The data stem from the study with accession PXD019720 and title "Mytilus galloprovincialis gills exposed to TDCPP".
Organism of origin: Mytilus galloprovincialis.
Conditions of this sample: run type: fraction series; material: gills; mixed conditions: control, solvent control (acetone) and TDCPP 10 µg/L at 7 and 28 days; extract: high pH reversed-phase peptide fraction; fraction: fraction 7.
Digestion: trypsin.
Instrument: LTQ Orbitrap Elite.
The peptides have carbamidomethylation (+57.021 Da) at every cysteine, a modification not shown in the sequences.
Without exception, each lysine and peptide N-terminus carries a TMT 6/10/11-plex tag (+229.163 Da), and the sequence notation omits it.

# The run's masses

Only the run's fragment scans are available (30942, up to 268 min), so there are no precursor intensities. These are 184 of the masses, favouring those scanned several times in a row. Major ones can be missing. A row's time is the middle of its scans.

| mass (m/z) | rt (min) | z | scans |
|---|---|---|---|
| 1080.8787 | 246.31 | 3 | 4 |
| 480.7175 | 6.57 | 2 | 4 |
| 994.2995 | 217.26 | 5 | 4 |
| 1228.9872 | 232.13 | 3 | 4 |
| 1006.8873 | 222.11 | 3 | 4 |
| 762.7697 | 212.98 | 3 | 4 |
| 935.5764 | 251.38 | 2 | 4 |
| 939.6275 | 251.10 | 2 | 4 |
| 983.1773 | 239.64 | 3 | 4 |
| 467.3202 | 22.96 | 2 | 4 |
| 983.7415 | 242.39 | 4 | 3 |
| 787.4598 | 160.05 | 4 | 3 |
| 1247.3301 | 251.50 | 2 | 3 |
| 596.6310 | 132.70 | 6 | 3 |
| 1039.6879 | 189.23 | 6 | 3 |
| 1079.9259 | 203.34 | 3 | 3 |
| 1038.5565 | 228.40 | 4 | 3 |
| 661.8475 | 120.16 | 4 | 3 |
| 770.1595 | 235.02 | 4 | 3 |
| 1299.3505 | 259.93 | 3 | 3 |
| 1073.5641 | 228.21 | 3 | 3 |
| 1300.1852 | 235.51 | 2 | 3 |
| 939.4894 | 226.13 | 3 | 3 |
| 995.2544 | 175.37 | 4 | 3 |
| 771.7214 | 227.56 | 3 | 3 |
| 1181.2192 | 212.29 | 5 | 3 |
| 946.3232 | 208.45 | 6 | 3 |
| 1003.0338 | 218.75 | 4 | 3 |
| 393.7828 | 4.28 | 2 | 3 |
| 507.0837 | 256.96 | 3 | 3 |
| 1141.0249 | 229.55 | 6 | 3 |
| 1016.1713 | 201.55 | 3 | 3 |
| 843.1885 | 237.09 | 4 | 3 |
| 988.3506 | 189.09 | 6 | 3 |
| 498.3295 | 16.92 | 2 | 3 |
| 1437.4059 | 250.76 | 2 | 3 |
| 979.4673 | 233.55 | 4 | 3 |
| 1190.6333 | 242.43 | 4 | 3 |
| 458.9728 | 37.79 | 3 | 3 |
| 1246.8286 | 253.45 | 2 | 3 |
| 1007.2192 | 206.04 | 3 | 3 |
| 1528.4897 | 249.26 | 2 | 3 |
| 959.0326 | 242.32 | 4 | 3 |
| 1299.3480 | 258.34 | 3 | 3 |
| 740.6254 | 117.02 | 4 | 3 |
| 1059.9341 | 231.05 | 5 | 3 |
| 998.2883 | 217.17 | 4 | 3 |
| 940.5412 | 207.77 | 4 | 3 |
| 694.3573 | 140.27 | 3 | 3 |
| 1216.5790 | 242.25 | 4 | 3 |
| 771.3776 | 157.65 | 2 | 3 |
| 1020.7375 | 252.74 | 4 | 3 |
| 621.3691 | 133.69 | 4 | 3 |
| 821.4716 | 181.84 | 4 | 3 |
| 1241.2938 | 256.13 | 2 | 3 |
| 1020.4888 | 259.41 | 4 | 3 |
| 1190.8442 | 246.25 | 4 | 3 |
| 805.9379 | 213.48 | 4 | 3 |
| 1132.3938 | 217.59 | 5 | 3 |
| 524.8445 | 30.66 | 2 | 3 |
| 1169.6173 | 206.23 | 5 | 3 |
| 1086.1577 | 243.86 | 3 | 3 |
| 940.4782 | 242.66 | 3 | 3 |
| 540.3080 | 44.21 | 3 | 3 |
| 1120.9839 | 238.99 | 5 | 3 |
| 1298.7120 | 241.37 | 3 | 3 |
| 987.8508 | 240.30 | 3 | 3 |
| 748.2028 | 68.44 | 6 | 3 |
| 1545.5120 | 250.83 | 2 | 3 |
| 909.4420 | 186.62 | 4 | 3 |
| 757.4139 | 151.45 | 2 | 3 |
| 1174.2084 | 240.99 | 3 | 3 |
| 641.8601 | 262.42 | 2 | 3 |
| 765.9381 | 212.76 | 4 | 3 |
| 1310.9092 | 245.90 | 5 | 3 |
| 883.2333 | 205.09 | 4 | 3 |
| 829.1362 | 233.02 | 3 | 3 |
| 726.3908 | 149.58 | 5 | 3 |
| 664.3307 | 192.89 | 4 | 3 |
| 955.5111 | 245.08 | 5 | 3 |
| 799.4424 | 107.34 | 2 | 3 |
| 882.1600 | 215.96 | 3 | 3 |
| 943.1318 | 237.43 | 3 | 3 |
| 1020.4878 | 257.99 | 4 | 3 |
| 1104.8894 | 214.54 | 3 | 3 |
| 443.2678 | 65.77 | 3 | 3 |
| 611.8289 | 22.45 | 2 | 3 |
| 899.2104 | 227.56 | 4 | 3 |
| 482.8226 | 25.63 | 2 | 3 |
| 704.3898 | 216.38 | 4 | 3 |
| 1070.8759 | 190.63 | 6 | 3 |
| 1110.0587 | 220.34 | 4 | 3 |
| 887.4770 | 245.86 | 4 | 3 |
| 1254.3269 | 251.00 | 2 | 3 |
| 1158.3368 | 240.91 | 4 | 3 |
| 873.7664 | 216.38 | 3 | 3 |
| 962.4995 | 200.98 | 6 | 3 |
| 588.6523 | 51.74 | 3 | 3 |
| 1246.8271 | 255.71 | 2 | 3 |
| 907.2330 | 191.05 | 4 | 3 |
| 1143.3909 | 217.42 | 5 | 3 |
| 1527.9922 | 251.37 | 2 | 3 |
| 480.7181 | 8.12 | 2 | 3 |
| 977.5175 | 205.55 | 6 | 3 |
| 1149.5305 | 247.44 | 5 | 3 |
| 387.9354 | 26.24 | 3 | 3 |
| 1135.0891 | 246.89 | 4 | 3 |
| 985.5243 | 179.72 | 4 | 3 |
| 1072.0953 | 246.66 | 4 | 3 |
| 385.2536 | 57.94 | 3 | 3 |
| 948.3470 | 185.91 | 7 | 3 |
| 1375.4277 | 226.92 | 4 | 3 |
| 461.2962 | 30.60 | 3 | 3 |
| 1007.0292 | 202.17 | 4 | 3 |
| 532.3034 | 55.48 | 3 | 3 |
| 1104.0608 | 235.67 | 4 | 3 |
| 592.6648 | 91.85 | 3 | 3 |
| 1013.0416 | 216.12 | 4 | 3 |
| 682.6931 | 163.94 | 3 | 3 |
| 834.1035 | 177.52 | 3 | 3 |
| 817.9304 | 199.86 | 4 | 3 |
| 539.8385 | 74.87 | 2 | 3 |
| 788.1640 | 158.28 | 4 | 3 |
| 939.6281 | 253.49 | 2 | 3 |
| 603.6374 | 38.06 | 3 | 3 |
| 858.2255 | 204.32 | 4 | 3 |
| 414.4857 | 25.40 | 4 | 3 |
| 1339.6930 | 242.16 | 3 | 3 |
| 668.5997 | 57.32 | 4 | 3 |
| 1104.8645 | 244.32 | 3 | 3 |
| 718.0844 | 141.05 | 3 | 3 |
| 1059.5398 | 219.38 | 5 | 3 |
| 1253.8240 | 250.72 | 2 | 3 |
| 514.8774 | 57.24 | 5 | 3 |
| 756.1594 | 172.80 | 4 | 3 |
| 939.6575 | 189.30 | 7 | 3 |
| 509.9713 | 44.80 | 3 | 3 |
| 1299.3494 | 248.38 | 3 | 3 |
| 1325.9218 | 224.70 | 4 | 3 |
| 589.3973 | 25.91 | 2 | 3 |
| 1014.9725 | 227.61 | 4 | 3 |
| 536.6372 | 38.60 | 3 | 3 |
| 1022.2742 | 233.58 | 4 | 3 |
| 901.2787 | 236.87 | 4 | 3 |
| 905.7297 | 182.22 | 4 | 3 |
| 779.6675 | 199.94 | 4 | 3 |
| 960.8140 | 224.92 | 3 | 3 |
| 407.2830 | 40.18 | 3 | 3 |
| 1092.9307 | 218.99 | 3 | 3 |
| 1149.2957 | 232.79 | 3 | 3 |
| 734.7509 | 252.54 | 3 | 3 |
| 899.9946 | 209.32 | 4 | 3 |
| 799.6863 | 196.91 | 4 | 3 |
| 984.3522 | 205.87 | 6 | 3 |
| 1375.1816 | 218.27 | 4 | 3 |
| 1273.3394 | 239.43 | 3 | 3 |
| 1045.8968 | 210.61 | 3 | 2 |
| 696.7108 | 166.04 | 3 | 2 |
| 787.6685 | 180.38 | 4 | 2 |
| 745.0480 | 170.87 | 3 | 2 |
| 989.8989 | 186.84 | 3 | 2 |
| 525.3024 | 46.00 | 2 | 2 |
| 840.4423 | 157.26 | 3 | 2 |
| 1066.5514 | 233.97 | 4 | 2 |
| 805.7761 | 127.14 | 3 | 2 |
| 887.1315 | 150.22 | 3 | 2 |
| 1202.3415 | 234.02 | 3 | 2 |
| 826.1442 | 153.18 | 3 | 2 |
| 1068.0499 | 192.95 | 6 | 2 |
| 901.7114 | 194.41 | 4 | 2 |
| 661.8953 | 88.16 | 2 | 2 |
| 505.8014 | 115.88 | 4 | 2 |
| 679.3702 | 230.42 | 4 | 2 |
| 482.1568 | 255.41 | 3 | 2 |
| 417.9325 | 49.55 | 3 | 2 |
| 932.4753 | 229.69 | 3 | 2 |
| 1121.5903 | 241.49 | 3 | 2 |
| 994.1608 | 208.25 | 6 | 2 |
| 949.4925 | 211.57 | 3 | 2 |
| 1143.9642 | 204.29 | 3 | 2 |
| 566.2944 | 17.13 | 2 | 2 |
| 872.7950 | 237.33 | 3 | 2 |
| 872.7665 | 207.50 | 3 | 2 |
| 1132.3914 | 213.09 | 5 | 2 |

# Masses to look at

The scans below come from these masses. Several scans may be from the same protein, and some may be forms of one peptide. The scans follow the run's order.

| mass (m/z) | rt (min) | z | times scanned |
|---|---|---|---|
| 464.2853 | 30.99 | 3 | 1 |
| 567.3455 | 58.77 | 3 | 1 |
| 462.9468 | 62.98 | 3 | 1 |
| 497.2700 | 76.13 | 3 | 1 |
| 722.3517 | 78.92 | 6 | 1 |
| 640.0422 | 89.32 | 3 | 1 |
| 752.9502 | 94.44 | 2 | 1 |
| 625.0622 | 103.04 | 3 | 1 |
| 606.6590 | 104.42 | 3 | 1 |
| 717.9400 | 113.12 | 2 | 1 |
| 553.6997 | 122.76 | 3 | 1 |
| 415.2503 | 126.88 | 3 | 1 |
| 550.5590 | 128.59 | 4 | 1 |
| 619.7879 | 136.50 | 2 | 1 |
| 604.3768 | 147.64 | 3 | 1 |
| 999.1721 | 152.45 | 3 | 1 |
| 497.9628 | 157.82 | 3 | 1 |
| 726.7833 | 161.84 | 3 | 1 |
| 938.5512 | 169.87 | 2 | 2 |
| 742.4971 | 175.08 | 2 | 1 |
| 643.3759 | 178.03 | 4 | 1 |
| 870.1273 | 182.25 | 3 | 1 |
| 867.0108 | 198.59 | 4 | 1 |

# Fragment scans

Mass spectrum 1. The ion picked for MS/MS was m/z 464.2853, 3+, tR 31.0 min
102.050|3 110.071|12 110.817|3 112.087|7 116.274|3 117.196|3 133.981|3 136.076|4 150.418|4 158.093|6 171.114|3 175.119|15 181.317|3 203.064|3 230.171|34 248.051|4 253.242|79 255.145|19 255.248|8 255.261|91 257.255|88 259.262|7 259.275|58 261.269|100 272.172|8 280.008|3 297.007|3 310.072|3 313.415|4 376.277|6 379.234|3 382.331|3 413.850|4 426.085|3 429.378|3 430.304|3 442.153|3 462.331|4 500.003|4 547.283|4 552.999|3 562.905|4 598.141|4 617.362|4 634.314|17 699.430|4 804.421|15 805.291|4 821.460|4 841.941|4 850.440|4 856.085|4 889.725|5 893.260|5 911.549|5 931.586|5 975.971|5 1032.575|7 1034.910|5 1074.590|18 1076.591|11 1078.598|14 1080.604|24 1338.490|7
Putative peptide: KAVSSSTPR
Reliability: fairly confident, 90%
Competing matches: n/a
Peak identities: 230.171: whole tag; 255.145: y2-17; 634.314: y6; 804.421: y8; 175.119: y1; 272.172: y2; 112.087: imm R-17; 158.093: y1-17; 547.283: y5

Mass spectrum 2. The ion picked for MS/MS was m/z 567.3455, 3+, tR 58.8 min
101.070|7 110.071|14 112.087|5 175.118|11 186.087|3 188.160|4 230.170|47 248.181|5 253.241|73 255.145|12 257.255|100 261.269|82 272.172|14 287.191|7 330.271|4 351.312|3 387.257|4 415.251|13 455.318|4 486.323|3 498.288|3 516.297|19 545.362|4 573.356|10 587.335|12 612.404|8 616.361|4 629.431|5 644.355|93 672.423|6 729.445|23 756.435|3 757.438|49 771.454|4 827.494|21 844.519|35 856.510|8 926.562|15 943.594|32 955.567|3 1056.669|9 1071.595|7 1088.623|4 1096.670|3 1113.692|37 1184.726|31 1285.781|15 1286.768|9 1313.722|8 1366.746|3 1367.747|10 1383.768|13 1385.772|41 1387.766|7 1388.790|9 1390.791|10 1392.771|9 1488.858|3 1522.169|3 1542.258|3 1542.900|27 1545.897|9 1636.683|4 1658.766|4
Putative peptide: GQTAGIVSQKPR
Reliability: confident, 99%
Competing matches: n/a
Peak identities: 644.355: b5; 757.438: b6; 230.170: whole tag; 1113.692: y8; 844.519: y5; 943.594: y6; 1184.726: y9; 729.445: a6; 827.494: y5-17; 516.297: b3; 1285.781: y10; 926.562: y6-17; 272.172: y2; 415.251: b2; 587.335: b4; 255.145: y2-17; 175.118: y1; 573.356: int. SQK; 1056.669: y7; 856.510: b7; 612.404: y3-17; 101.070: imm Q; 1071.595: b9; 287.191: b1; 672.423: int. VSQK; 629.431: y3; 112.087: imm R-17; 387.257: a2; 616.361: a5; 455.318: int. KP; 498.288: b3-18; 486.323: int. QK; 1096.670: y8-17

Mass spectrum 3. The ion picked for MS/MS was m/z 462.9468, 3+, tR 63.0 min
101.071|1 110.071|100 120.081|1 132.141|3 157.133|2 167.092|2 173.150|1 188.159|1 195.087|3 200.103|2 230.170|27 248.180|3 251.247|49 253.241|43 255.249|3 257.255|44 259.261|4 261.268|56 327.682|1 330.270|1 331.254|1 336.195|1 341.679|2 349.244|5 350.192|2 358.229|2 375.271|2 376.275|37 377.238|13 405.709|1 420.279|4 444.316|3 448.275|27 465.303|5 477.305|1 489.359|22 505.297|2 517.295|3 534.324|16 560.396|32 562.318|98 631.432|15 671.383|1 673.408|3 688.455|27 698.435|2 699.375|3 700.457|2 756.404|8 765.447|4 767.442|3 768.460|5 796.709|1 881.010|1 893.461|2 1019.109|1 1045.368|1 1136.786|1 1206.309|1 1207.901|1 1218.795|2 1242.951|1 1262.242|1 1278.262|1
Putative peptide: FANHGAAIK
Reliability: confident, 99%
Competing matches: n/a
Peak identities: 110.071: imm H; 562.318: b3; 376.275: y1; 560.396: y3; 230.170: whole tag; 688.455: y5; 448.275: b2; 489.359: y2; 534.324: a3; 631.432: y4; 377.238: b1; 756.404: b5; 349.244: a1; 420.279: a2; 195.087: int. HG; 699.375: b4; 350.192: b4(2+); 341.679: b4-17(2+); 167.092: int. HG-28; 200.103: int. GAA; 671.383: a4; 120.081: imm F; 405.709: b6-17(2+)

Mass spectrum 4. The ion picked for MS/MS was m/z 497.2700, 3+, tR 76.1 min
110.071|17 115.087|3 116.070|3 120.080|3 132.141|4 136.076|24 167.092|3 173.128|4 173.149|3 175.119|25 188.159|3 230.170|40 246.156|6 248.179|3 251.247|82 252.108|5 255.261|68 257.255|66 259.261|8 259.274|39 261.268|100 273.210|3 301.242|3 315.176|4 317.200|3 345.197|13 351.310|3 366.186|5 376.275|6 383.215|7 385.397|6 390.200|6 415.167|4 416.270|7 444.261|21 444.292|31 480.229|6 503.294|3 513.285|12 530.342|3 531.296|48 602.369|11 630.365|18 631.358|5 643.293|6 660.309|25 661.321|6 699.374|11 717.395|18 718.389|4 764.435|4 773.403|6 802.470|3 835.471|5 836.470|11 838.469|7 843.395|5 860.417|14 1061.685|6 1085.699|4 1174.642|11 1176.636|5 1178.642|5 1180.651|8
Putative peptide: DVSVSLYNHAR
Reliability: confident, 99%
Competing matches: n/a
Peak identities: 531.296: b3; 230.170: whole tag; 175.119: y1; 136.076: imm Y; 444.261: b2; 630.365: b4; 717.395: b5; 110.071: imm H; 345.197: b1; 513.285: b3-18; 602.369: a4; 416.270: a2; 383.215: y3; 643.293: y5-17; 480.229: y4-17; 246.156: y2; 773.403: y6; 366.186: y3-17; 317.200: a1

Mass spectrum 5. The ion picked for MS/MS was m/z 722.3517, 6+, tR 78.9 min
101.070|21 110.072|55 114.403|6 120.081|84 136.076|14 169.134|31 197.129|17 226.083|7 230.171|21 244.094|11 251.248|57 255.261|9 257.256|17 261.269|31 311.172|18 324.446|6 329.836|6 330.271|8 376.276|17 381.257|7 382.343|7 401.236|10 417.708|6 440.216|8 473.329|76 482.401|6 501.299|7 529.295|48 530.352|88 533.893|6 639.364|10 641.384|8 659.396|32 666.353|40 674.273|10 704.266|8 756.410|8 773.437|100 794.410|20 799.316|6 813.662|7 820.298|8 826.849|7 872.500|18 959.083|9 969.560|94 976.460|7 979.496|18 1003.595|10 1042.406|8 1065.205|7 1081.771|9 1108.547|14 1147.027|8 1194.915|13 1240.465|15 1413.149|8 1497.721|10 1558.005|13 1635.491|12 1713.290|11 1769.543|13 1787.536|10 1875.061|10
Putative peptide: GGGQHQGQQQFGGHGGGGGHGGHSSNYDQVFLPVNEGPK
Reliability: fairly confident, 90%
Competing matches: n/a
Peak identities: 773.437: y5; 969.560: y7; 530.352: y3; 120.081: imm F; 473.329: y2; 110.072: imm H; 529.295: b4; 666.353: b5; 659.396: y4; 169.134: int. PV-28; 230.171: whole tag; 101.070: imm Q; 794.410: b6; 872.500: y6; 311.172: int. PVN; 979.496: b8; 197.129: int. PV; 376.276: y1; 136.076: imm Y; 244.094: int. DQ; 401.236: b3; 756.410: y5-17; 440.216: int. PVNE; 641.384: y4-18; 501.299: a4; 417.708: b7-17(2+)

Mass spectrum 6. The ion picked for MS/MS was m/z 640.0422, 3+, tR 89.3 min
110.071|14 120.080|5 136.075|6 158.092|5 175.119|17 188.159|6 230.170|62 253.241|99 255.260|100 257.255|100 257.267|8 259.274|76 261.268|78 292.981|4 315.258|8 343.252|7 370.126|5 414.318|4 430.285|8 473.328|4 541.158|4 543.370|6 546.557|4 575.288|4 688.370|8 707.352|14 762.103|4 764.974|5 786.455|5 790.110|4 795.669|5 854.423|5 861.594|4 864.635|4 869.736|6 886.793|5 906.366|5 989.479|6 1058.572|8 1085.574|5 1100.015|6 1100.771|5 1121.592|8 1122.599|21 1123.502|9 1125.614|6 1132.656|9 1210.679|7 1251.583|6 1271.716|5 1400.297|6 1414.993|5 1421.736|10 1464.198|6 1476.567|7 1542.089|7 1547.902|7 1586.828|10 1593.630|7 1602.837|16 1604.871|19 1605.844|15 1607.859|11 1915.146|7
Putative peptide: LSLNESKIQSQGR
Reliability: fairly confident, 90%
Competing matches: n/a
Peak identities: 230.170: whole tag; 175.119: y1; 1132.656: y8; 430.285: b2; 315.258: a1; 688.370: y6; 343.252: b1; 543.370: b3; 786.455: b5; 158.092: y1-17; 575.288: y5

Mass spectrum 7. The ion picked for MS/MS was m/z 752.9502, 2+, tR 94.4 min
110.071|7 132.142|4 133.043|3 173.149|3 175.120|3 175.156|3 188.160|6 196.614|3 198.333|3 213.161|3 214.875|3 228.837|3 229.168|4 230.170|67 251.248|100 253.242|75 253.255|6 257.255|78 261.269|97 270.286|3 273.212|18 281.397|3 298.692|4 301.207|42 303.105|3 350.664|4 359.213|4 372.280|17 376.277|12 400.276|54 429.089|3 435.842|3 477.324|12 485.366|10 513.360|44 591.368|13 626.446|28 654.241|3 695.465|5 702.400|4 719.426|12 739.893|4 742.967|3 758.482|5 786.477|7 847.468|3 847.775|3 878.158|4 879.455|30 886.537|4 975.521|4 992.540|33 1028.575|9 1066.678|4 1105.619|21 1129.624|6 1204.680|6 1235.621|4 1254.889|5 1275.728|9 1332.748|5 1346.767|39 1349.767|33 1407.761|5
Putative peptide: AVILCQNTK
Reliability: confident, 99%
Competing matches: n/a
Peak identities: 230.170: whole tag; 400.276: b2; 513.360: b3; 301.207: b1; 992.540: y6; 879.455: y5; 626.446: b4; 1105.619: y7; 273.212: a1; 372.280: a2; 591.368: y3; 477.324: y2; 376.277: y1; 719.426: y4; 485.366: a3; 1028.575: b7; 786.477: b5; 1204.680: y8; 1129.624: b8; 758.482: a5; 975.521: y6-17; 702.400: y4-17; 133.043: imm C(cam)

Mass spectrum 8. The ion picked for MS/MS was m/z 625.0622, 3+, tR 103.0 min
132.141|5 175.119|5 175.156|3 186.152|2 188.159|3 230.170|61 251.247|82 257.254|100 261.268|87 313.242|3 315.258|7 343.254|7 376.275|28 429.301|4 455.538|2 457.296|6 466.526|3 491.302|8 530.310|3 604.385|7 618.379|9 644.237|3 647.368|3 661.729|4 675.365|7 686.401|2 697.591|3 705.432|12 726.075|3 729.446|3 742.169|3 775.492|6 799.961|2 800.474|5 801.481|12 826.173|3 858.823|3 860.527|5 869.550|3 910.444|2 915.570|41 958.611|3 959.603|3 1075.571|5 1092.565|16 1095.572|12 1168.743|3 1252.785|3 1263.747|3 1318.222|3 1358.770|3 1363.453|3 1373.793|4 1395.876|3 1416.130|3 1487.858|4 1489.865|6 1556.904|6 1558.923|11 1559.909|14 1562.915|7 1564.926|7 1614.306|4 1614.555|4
Putative peptide: LNSGKPITIDK
Reliability: confident, 99%
Competing matches: n/a
Peak identities: 230.170: whole tag; 915.570: y6; 376.275: y1; 705.432: y4; 491.302: y2; 315.258: a1; 343.254: b1; 604.385: y3; 457.296: b2; 429.301: a2; 1168.743: b7; 958.611: b5

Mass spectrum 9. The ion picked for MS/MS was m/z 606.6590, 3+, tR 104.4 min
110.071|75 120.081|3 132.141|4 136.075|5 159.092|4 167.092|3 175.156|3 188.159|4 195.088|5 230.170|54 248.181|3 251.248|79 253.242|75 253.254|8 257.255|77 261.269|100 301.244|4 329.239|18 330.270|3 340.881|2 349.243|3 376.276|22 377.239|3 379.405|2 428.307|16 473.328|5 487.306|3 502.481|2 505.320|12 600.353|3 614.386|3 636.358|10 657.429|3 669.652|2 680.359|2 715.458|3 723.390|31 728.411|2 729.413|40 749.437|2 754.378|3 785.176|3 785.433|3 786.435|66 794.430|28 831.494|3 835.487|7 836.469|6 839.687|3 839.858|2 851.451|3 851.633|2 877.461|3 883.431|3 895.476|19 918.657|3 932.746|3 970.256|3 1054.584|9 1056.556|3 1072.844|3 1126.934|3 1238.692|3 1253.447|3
Putative peptide: VVWDGHTASMEK
Reliability: confident, 99%
Competing matches: n/a
Peak identities: 110.071: imm H; 786.435: b5; 230.170: whole tag; 729.413: b4; 723.390: y4; 794.430: y5; 376.276: y1; 895.476: y6; 329.239: b1; 428.307: b2; 505.320: y2; 636.358: y3; 301.244: a1; 159.092: imm W; 877.461: y6-18; 614.386: b3; 487.306: y2-18

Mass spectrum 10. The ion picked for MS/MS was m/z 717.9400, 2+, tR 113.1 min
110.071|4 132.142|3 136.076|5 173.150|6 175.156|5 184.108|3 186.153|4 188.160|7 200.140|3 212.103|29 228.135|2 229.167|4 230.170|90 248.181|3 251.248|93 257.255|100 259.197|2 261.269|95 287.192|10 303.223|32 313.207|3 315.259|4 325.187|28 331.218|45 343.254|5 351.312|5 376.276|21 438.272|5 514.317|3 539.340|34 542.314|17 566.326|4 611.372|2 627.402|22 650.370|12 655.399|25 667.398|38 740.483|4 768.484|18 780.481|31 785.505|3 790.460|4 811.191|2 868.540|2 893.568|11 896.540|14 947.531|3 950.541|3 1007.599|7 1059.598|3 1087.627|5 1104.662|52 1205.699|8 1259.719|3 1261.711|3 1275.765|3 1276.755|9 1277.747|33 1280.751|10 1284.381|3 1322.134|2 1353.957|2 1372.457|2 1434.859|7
Putative peptide: TPNIIQYK
Reliability: confident, 99%
Competing matches: n/a
Peak identities: 230.170: whole tag; 1104.662: y7; 331.218: b1; 667.398: y3; 539.340: y2; 303.223: a1; 780.481: y4; 325.187: int. PNI; 655.399: b4; 627.402: a4; 376.276: y1; 768.484: b5; 542.314: b3; 896.540: b6; 650.370: y3-17; 893.568: y5; 136.076: imm Y; 1087.627: y7-17; 438.272: int. PNII; 740.483: a5; 566.326: int. PNIIQ; 514.317: a3; 1059.598: b7; 868.540: a6

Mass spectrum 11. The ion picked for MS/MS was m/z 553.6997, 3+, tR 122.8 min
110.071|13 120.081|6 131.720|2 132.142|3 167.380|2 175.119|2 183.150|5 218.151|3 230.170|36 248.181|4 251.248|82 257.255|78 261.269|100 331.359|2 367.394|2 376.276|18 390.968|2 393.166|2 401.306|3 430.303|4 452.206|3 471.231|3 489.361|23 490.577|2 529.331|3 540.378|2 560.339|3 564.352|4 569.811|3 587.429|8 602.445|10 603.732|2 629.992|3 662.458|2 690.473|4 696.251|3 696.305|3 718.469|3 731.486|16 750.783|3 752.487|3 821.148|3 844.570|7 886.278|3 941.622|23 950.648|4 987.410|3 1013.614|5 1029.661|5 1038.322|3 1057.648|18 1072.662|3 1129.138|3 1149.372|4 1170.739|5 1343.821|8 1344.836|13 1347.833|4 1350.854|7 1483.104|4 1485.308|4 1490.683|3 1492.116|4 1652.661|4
Putative peptide: KMPIEIIK
Reliability: confident, 99%
Competing matches: n/a
Peak identities: 230.170: whole tag; 489.361: y2; 941.622: y6; 376.276: y1; 1057.648: b5; 731.486: y4; 602.445: y3; 587.429: b1; 844.570: y5; 1170.739: b6; 690.473: a2; 1072.662: y7; 471.231: int. MPIE; 529.331: b5(2+); 718.469: b2

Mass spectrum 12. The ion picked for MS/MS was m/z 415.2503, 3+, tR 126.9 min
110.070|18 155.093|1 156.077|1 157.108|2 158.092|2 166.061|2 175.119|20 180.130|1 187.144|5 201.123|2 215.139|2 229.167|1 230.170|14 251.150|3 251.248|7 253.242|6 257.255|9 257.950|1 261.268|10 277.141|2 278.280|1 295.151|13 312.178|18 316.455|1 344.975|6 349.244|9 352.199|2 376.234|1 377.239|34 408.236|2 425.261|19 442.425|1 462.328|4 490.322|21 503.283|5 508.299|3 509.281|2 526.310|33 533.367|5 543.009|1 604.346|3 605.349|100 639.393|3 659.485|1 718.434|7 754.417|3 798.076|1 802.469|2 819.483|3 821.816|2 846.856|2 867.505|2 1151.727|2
Putative peptide: FLDITLHR
Reliability: confident, 99%
Competing matches: n/a
Peak identities: 605.349: b3; 377.239: b1; 526.310: y4; 490.322: b2; 175.119: y1; 425.261: y3; 110.070: imm H; 312.178: y2; 230.170: whole tag; 295.151: y2-17; 349.244: a1; 718.434: b4; 187.144: int. IT-28; 462.328: a2; 508.299: y4-18; 251.150: int. LH; 754.417: y6; 639.393: y5; 819.483: b5; 408.236: y3-17; 158.092: y1-17; 509.281: y4-17; 352.199: int. TLH; 215.139: int. IT; 867.505: y7; 157.108: y1-18

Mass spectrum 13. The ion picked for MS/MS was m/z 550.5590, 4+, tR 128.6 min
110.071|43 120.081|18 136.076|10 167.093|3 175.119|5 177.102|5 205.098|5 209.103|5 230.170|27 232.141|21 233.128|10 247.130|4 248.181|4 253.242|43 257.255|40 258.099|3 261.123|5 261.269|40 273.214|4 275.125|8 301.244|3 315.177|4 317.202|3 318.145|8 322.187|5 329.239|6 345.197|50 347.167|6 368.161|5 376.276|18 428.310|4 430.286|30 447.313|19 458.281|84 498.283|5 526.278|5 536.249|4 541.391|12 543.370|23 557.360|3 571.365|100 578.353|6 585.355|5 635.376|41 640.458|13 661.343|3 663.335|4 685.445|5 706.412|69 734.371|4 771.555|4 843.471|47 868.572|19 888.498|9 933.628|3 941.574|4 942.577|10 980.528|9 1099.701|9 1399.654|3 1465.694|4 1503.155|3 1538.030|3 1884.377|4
Putative peptide: DLLPYGFAIHHAGMAK
Reliability: confident, 99%
Competing matches: n/a
Peak identities: 571.365: b3; 458.281: b2; 706.412: y5; 345.197: b1; 843.471: y6; 110.071: imm H; 635.376: y4; 430.286: a2; 230.170: whole tag; 543.370: a3; 447.313: y2; 376.276: y1; 120.081: imm F; 136.076: imm Y; 233.128: int. PY-28; 980.528: y7; 888.498: b6; 318.145: int. PYG; 275.125: int. HH; 578.353: y3; 368.161: int. YGF; 177.102: int. GF-28; 322.187: int. AIH; 205.098: int. GF; 209.103: int. HA; 261.123: int. PY; 247.130: int. HH-28; 536.249: int. PYGFA; 317.202: a1

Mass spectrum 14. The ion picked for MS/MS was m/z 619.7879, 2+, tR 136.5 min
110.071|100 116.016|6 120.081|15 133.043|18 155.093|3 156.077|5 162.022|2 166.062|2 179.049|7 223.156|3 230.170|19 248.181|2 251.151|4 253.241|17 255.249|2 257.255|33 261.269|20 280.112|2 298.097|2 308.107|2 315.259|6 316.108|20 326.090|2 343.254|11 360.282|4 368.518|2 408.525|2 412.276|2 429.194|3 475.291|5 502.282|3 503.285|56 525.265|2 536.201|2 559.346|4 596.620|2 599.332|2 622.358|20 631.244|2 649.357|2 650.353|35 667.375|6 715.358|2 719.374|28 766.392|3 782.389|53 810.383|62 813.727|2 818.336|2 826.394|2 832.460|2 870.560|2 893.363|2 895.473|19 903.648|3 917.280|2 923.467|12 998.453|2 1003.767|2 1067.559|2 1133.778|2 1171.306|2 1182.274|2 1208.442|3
Putative peptide: LCFCLHC
Reliability: confident, 98%
Competing matches: n/a
Peak identities: 110.071: imm H; 810.383: b4; 503.285: b2; 782.389: a4; 650.353: b3; 622.358: a3; 316.108: y2; 895.473: a5; 230.170: whole tag; 133.043: imm C(cam); 120.081: imm F; 923.467: b5; 343.254: b1; 179.049: y1; 315.259: a1; 475.291: a2; 251.151: int. LH; 429.194: y3; 223.156: int. LH-28; 308.107: int. CF; 280.112: int. CF-28; 298.097: y2-18

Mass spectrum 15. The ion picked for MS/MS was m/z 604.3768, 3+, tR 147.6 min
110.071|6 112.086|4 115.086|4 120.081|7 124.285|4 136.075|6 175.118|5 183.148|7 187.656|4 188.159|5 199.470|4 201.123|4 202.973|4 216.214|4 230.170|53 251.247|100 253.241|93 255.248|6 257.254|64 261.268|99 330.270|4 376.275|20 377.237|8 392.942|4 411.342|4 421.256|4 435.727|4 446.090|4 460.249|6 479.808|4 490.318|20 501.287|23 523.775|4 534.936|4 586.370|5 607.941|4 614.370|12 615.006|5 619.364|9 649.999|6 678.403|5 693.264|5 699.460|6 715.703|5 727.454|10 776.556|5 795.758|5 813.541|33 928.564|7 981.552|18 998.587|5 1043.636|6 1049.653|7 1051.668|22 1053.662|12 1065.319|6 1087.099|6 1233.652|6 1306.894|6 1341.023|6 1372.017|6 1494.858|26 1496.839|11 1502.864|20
Putative peptide: GVDLLRDPLLNK
Reliability: confident, 99%
Competing matches: n/a
Peak identities: 230.170: whole tag; 813.541: y5; 501.287: b3; 376.275: y1; 490.318: y2; 981.552: b7-17; 614.370: b4; 727.454: b5; 928.564: y6; 699.460: y4-17; 998.587: b7; 586.370: y3-17; 112.086: imm R-17

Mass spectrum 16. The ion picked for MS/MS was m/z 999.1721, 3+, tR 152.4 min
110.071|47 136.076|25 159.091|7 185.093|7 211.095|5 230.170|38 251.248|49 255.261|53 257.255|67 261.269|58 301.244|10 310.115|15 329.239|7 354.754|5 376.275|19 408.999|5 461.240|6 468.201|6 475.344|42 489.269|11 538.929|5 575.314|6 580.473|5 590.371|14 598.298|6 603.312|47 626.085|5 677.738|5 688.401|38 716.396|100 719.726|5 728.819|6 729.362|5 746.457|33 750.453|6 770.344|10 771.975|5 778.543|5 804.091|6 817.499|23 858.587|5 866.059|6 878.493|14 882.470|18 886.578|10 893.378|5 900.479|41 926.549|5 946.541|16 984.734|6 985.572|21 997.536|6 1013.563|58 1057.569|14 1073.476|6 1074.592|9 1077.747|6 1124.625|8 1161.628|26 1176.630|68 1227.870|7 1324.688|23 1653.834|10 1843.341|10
Putative peptide: VCNIPSIYHGDWYSQEAGVDVK
Reliability: confident, 99%
Competing matches: n/a
Peak identities: 716.396: b4; 1176.630: b8; 1013.563: b7; 110.071: imm H; 603.312: b3; 475.344: y2; 900.479: b6; 688.401: a4; 230.170: whole tag; 746.457: y5; 1161.628: y9; 136.076: imm Y; 1324.688: y10; 817.499: y6; 985.572: a7; 376.275: y1; 882.470: b6-18; 946.541: y7; 310.115: int. HGD; 590.371: y3; 1057.569: y8-17; 489.269: b2; 301.244: a1; 1074.592: y8; 329.239: b1; 159.091: imm W; 185.093: int. PS; 461.240: int. PSIY; 575.314: a3; 598.298: int. PSIYH

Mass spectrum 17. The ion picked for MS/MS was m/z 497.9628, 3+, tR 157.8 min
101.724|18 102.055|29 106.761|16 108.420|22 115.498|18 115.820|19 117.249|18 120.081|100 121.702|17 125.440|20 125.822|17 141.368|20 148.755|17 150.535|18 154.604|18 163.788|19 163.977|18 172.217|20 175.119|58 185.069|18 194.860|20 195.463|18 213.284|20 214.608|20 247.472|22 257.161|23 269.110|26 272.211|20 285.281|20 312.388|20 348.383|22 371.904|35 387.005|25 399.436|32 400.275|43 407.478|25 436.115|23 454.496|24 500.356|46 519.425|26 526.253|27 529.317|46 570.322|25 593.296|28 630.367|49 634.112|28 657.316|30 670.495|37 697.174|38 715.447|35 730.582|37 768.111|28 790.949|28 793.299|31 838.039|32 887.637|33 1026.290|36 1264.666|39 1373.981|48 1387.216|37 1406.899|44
Putative peptide: GLETFSQIIVR
Reliability: confident, 99%
Competing matches: n/a
Peak identities: 120.081: imm F; 175.119: y1; 630.367: b4; 529.317: b3; 500.356: y4; 400.275: b2; 715.447: y6; 102.055: imm E; 257.161: y2-17

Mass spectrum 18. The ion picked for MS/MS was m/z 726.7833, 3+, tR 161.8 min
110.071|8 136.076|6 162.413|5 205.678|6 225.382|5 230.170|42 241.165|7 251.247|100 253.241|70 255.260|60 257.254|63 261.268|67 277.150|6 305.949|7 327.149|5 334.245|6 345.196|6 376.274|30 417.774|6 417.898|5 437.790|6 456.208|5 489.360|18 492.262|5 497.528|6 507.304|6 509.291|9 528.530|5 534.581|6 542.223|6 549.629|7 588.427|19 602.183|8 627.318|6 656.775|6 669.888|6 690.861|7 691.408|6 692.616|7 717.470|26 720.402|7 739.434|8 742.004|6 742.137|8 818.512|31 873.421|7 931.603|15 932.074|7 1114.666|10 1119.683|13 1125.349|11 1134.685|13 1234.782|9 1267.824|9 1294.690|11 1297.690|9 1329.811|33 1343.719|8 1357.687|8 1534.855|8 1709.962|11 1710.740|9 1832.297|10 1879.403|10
Putative peptide: DFKPISTLTEVIK
Reliability: confident, 99%
Competing matches: n/a
Peak identities: 230.170: whole tag; 1329.811: y10; 818.512: y5; 376.274: y1; 717.470: y4; 588.427: y3; 489.360: y2; 931.603: y6; 1119.683: y8; 345.196: b1; 492.262: b2

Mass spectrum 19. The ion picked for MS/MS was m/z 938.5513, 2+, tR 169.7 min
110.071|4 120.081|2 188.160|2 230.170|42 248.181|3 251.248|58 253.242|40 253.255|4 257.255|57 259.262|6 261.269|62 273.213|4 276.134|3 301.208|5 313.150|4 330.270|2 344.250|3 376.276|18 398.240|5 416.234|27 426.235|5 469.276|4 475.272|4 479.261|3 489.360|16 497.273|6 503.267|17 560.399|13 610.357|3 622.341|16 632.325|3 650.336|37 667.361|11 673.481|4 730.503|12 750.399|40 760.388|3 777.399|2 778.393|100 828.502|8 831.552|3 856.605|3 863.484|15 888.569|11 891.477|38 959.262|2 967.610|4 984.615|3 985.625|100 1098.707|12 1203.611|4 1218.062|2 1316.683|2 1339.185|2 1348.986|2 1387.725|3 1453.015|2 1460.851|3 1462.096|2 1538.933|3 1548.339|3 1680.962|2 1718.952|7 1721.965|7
Putative peptide: ADSFQIPGTGLALK
Reliability: confident, 99%
Competing matches: n/a
Peak identities: 985.625: y8; 778.393: b5; 230.170: whole tag; 750.399: a5; 891.477: b6; 650.336: b4; 416.234: b2; 376.276: y1; 503.267: b3; 489.360: y2; 622.341: a4; 863.484: a6; 560.399: y3; 1098.707: y9; 730.503: y5; 888.569: y7; 497.273: int. PGTGLA; 301.208: b1; 426.235: int. PGTGL; 475.272: a3; 673.481: y4; 967.610: y8-18; 273.213: a1; 313.150: int. PGTG; 1203.611: b10; 760.388: b5-18; 831.552: y6; 276.134: int. FQ; 632.325: b4-18; 120.081: imm F

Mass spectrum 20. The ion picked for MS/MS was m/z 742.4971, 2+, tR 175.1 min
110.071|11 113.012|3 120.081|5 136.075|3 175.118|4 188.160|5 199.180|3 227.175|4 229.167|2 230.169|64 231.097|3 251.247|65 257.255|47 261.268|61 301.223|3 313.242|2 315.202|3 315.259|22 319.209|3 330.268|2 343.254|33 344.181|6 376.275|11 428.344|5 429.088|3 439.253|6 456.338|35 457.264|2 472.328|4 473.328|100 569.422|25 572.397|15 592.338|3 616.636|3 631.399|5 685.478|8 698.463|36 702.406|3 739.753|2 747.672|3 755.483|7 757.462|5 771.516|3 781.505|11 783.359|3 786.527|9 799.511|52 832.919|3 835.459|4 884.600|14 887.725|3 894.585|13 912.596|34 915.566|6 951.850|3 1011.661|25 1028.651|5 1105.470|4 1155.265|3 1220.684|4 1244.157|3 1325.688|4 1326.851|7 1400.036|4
Putative peptide: LLLETIVPK
Reliability: confident, 99%
Competing matches: n/a
Peak identities: 473.328: y2; 230.169: whole tag; 799.511: b5; 698.463: b4; 456.338: b2; 912.596: b6; 343.254: b1; 569.422: b3; 1011.661: b7; 315.259: a1; 572.397: y3; 884.600: a6; 894.585: b6-18; 376.275: y1; 781.505: b5-18; 786.527: y5; 685.478: y4; 344.181: int. LET; 915.566: y6; 1028.651: y7; 428.344: a2; 227.175: int. LL; 199.180: int. LL-28; 771.516: a5; 231.097: int. ET; 457.264: int. LLET

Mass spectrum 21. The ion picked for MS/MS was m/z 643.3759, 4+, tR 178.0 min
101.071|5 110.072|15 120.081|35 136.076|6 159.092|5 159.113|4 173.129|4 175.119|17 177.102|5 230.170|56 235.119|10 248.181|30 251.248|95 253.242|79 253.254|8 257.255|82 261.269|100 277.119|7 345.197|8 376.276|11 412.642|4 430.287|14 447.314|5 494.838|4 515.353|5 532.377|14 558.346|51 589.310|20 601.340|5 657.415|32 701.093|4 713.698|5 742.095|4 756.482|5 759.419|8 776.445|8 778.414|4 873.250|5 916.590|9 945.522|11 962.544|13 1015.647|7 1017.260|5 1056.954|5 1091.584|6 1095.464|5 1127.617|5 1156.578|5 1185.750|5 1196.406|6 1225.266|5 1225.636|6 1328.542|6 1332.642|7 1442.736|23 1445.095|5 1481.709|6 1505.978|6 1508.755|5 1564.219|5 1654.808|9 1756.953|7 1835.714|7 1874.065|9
Putative peptide: DKLTVIGFFESVEDKR
Reliability: confident, 99%
Competing matches: n/a
Peak identities: 230.170: whole tag; 120.081: imm F; 1442.736: y10; 175.119: y1; 532.377: y2; 962.544: y6; 945.522: y6-17; 916.590: b4; 759.419: y4-17; 776.445: y4; 345.197: b1; 1015.647: b5; 1091.584: y7; 515.353: y2-17; 1185.750: b7; 778.414: y11(2+)

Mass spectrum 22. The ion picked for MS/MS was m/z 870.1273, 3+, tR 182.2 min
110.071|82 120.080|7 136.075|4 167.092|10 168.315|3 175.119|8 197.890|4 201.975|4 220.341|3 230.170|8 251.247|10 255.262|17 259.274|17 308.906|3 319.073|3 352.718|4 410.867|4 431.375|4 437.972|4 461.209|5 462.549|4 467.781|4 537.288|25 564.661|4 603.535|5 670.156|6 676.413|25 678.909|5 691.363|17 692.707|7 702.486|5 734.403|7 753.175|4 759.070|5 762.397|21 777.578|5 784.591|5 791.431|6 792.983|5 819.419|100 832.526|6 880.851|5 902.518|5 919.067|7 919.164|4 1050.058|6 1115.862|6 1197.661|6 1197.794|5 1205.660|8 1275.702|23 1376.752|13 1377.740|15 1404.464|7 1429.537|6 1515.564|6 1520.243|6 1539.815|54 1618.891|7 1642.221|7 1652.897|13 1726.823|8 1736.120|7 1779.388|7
Putative peptide: GSYPGAGHIYTASNVLDIIGFAR
Reliability: confident, 99%
Competing matches: n/a
Peak identities: 819.419: b7; 110.071: imm H; 1539.815: y14; 676.413: y6; 537.288: b3; 1275.702: y12; 762.397: b6; 691.363: b5; 1652.897: y15; 1376.752: y13; 175.119: y1; 230.170: whole tag; 734.403: a6; 120.080: imm F; 136.075: imm Y

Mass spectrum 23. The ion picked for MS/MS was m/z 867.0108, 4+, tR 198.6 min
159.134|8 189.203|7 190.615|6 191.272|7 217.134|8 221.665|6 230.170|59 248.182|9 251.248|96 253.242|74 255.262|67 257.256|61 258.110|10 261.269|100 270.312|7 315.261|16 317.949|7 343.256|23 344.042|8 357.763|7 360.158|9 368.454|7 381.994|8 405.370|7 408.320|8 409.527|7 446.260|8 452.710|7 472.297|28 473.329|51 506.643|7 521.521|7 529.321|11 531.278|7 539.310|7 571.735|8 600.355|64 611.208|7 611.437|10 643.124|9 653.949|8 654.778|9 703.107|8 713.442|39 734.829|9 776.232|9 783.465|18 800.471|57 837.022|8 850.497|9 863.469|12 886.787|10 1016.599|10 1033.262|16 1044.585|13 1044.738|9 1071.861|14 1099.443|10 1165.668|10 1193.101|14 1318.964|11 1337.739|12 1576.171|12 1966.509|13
Putative peptide: IEQISPFPFDLVKEEIQKYPK
Reliability: fairly confident, 90%
Competing matches: n/a
Peak identities: 600.355: b3; 230.170: whole tag; 800.471: b5; 473.329: y2; 713.442: b4; 472.297: b2; 343.256: b1; 315.261: a1; 1044.585: b7; 1016.599: a7; 360.158: int. PFD

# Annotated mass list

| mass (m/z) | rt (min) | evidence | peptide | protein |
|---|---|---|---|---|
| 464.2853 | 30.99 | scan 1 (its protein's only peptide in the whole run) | KAVSSSTPR | WH2 domain-containing protein (A0A8B6CZU1) (rests on one peptide) |
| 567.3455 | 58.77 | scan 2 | GQTAGIVSQKPR | Uncharacterized protein (A0A8B6HEA1) |
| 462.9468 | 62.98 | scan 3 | FANHGAAIK | Splicing factor, proline- and glutamine-rich (A0A8B6G424) |
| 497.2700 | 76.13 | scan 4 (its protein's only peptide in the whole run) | DVSVSLYNHAR | Sulfotransferase domain-containing protein (A0A8B6GPR0) (rests on one peptide) |
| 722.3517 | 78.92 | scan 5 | GGGQHQGQQQFGGHGGGGGHGGHSSNYDQVFLPVNEGPK | Splicing factor, proline- and glutamine-rich (A0A8B6G424) |
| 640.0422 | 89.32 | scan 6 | LSLNESKIQSQGR | Fused (A0A8B6E5F5) |
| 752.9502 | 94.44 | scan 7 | AVILCQNTK | U5 small nuclear ribonucleoprotein 200 kDa helicase (A0A8B6CVL6) |
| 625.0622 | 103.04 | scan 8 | LNSGKPITIDK | Uncharacterized protein (A0A8B6HHL6) |
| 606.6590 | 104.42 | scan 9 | VVWDGHTASMEK | Splicing factor 3A subunit 1 (A0A8B6DE93) |
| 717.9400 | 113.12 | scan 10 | TPNIIQYK | Uncharacterized protein (A0A8B6HHL6) |
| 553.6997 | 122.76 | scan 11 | KMPIEIIK | U5 small nuclear ribonucleoprotein 200 kDa helicase (A0A8B6CVL6) |
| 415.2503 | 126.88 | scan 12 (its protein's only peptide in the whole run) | FLDITLHR | CTP synthase (A0A8B6CP36) (rests on one peptide) |
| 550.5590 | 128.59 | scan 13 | DLLPYGFAIHHAGMAK | U5 small nuclear ribonucleoprotein 200 kDa helicase (A0A8B6CVL6) |
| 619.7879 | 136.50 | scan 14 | LCFCLHC | Myticin-B (P82102) |
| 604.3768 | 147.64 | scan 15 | GVDLLRDPLLNK | Malic enzyme (A0A8B6DXM7) |
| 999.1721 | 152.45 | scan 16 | VCNIPSIYHGDWYSQEAGVDVK | Uncharacterized protein (A0A8B6HHL6) |
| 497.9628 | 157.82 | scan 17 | GLETFSQIIVR | Beta-hexosaminidase (A0A8B6FAD1) |
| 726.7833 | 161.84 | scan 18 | DFKPISTLTEVIK | Malic enzyme (A0A8B6DXM7) |
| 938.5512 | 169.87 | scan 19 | ADSFQIPGTGLALK | Uncharacterized protein (A0A8B6HHL6) |
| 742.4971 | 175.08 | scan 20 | LLLETIVPK | Splicing factor 3A subunit 1 (A0A8B6DE93) |
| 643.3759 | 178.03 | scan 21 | DKLTVIGFFESVEDKR | Protein disulfide-isomerase (A0A8B6BL85) |
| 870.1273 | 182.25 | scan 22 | GSYPGAGHIYTASNVLDIIGFAR | Beta-hexosaminidase (A0A8B6FAD1) |
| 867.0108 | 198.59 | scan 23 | IEQISPFPFDLVKEEIQKYPK | 2-oxoglutarate dehydrogenase, mitochondrial (A0A8B6D0A9) |

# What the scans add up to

- Scans 3 and 5: 2 peptides of Splicing factor, proline- and glutamine-rich (MGAL_10B093700, A0A8B6G424). These scans cover residues 79-117 and 195-203 of its 366 residues.
- Scans 7, 11 and 13: 3 peptides of U5 small nuclear ribonucleoprotein 200 kDa helicase (MGAL_10B073814, A0A8B6CVL6). These scans cover residues 777-792, 1137-1144 and 1711-1719 of its 1992 residues.
- Scans 8, 10, 16 and 19: 4 peptides of Uncharacterized protein (MGAL_10B013248, A0A8B6HHL6). These scans cover residues 35-56, 124-131, 138-148 and 591-604 of its 659 residues.
- Scans 9 and 20: 2 peptides of Splicing factor 3A subunit 1 (MGAL_10B032753, A0A8B6DE93). These scans cover residues 105-113 and 479-490 of its 746 residues.
- Scans 15 and 18: 2 peptides of Malic enzyme (MGAL_10B065400, A0A8B6DXM7). These scans cover residues 61-72 and 405-417 of its 614 residues.
- Scans 17 and 22: 2 peptides of Beta-hexosaminidase (MGAL_10B046843, A0A8B6FAD1). These scans cover residues 157-167 and 243-265 of its 545 residues.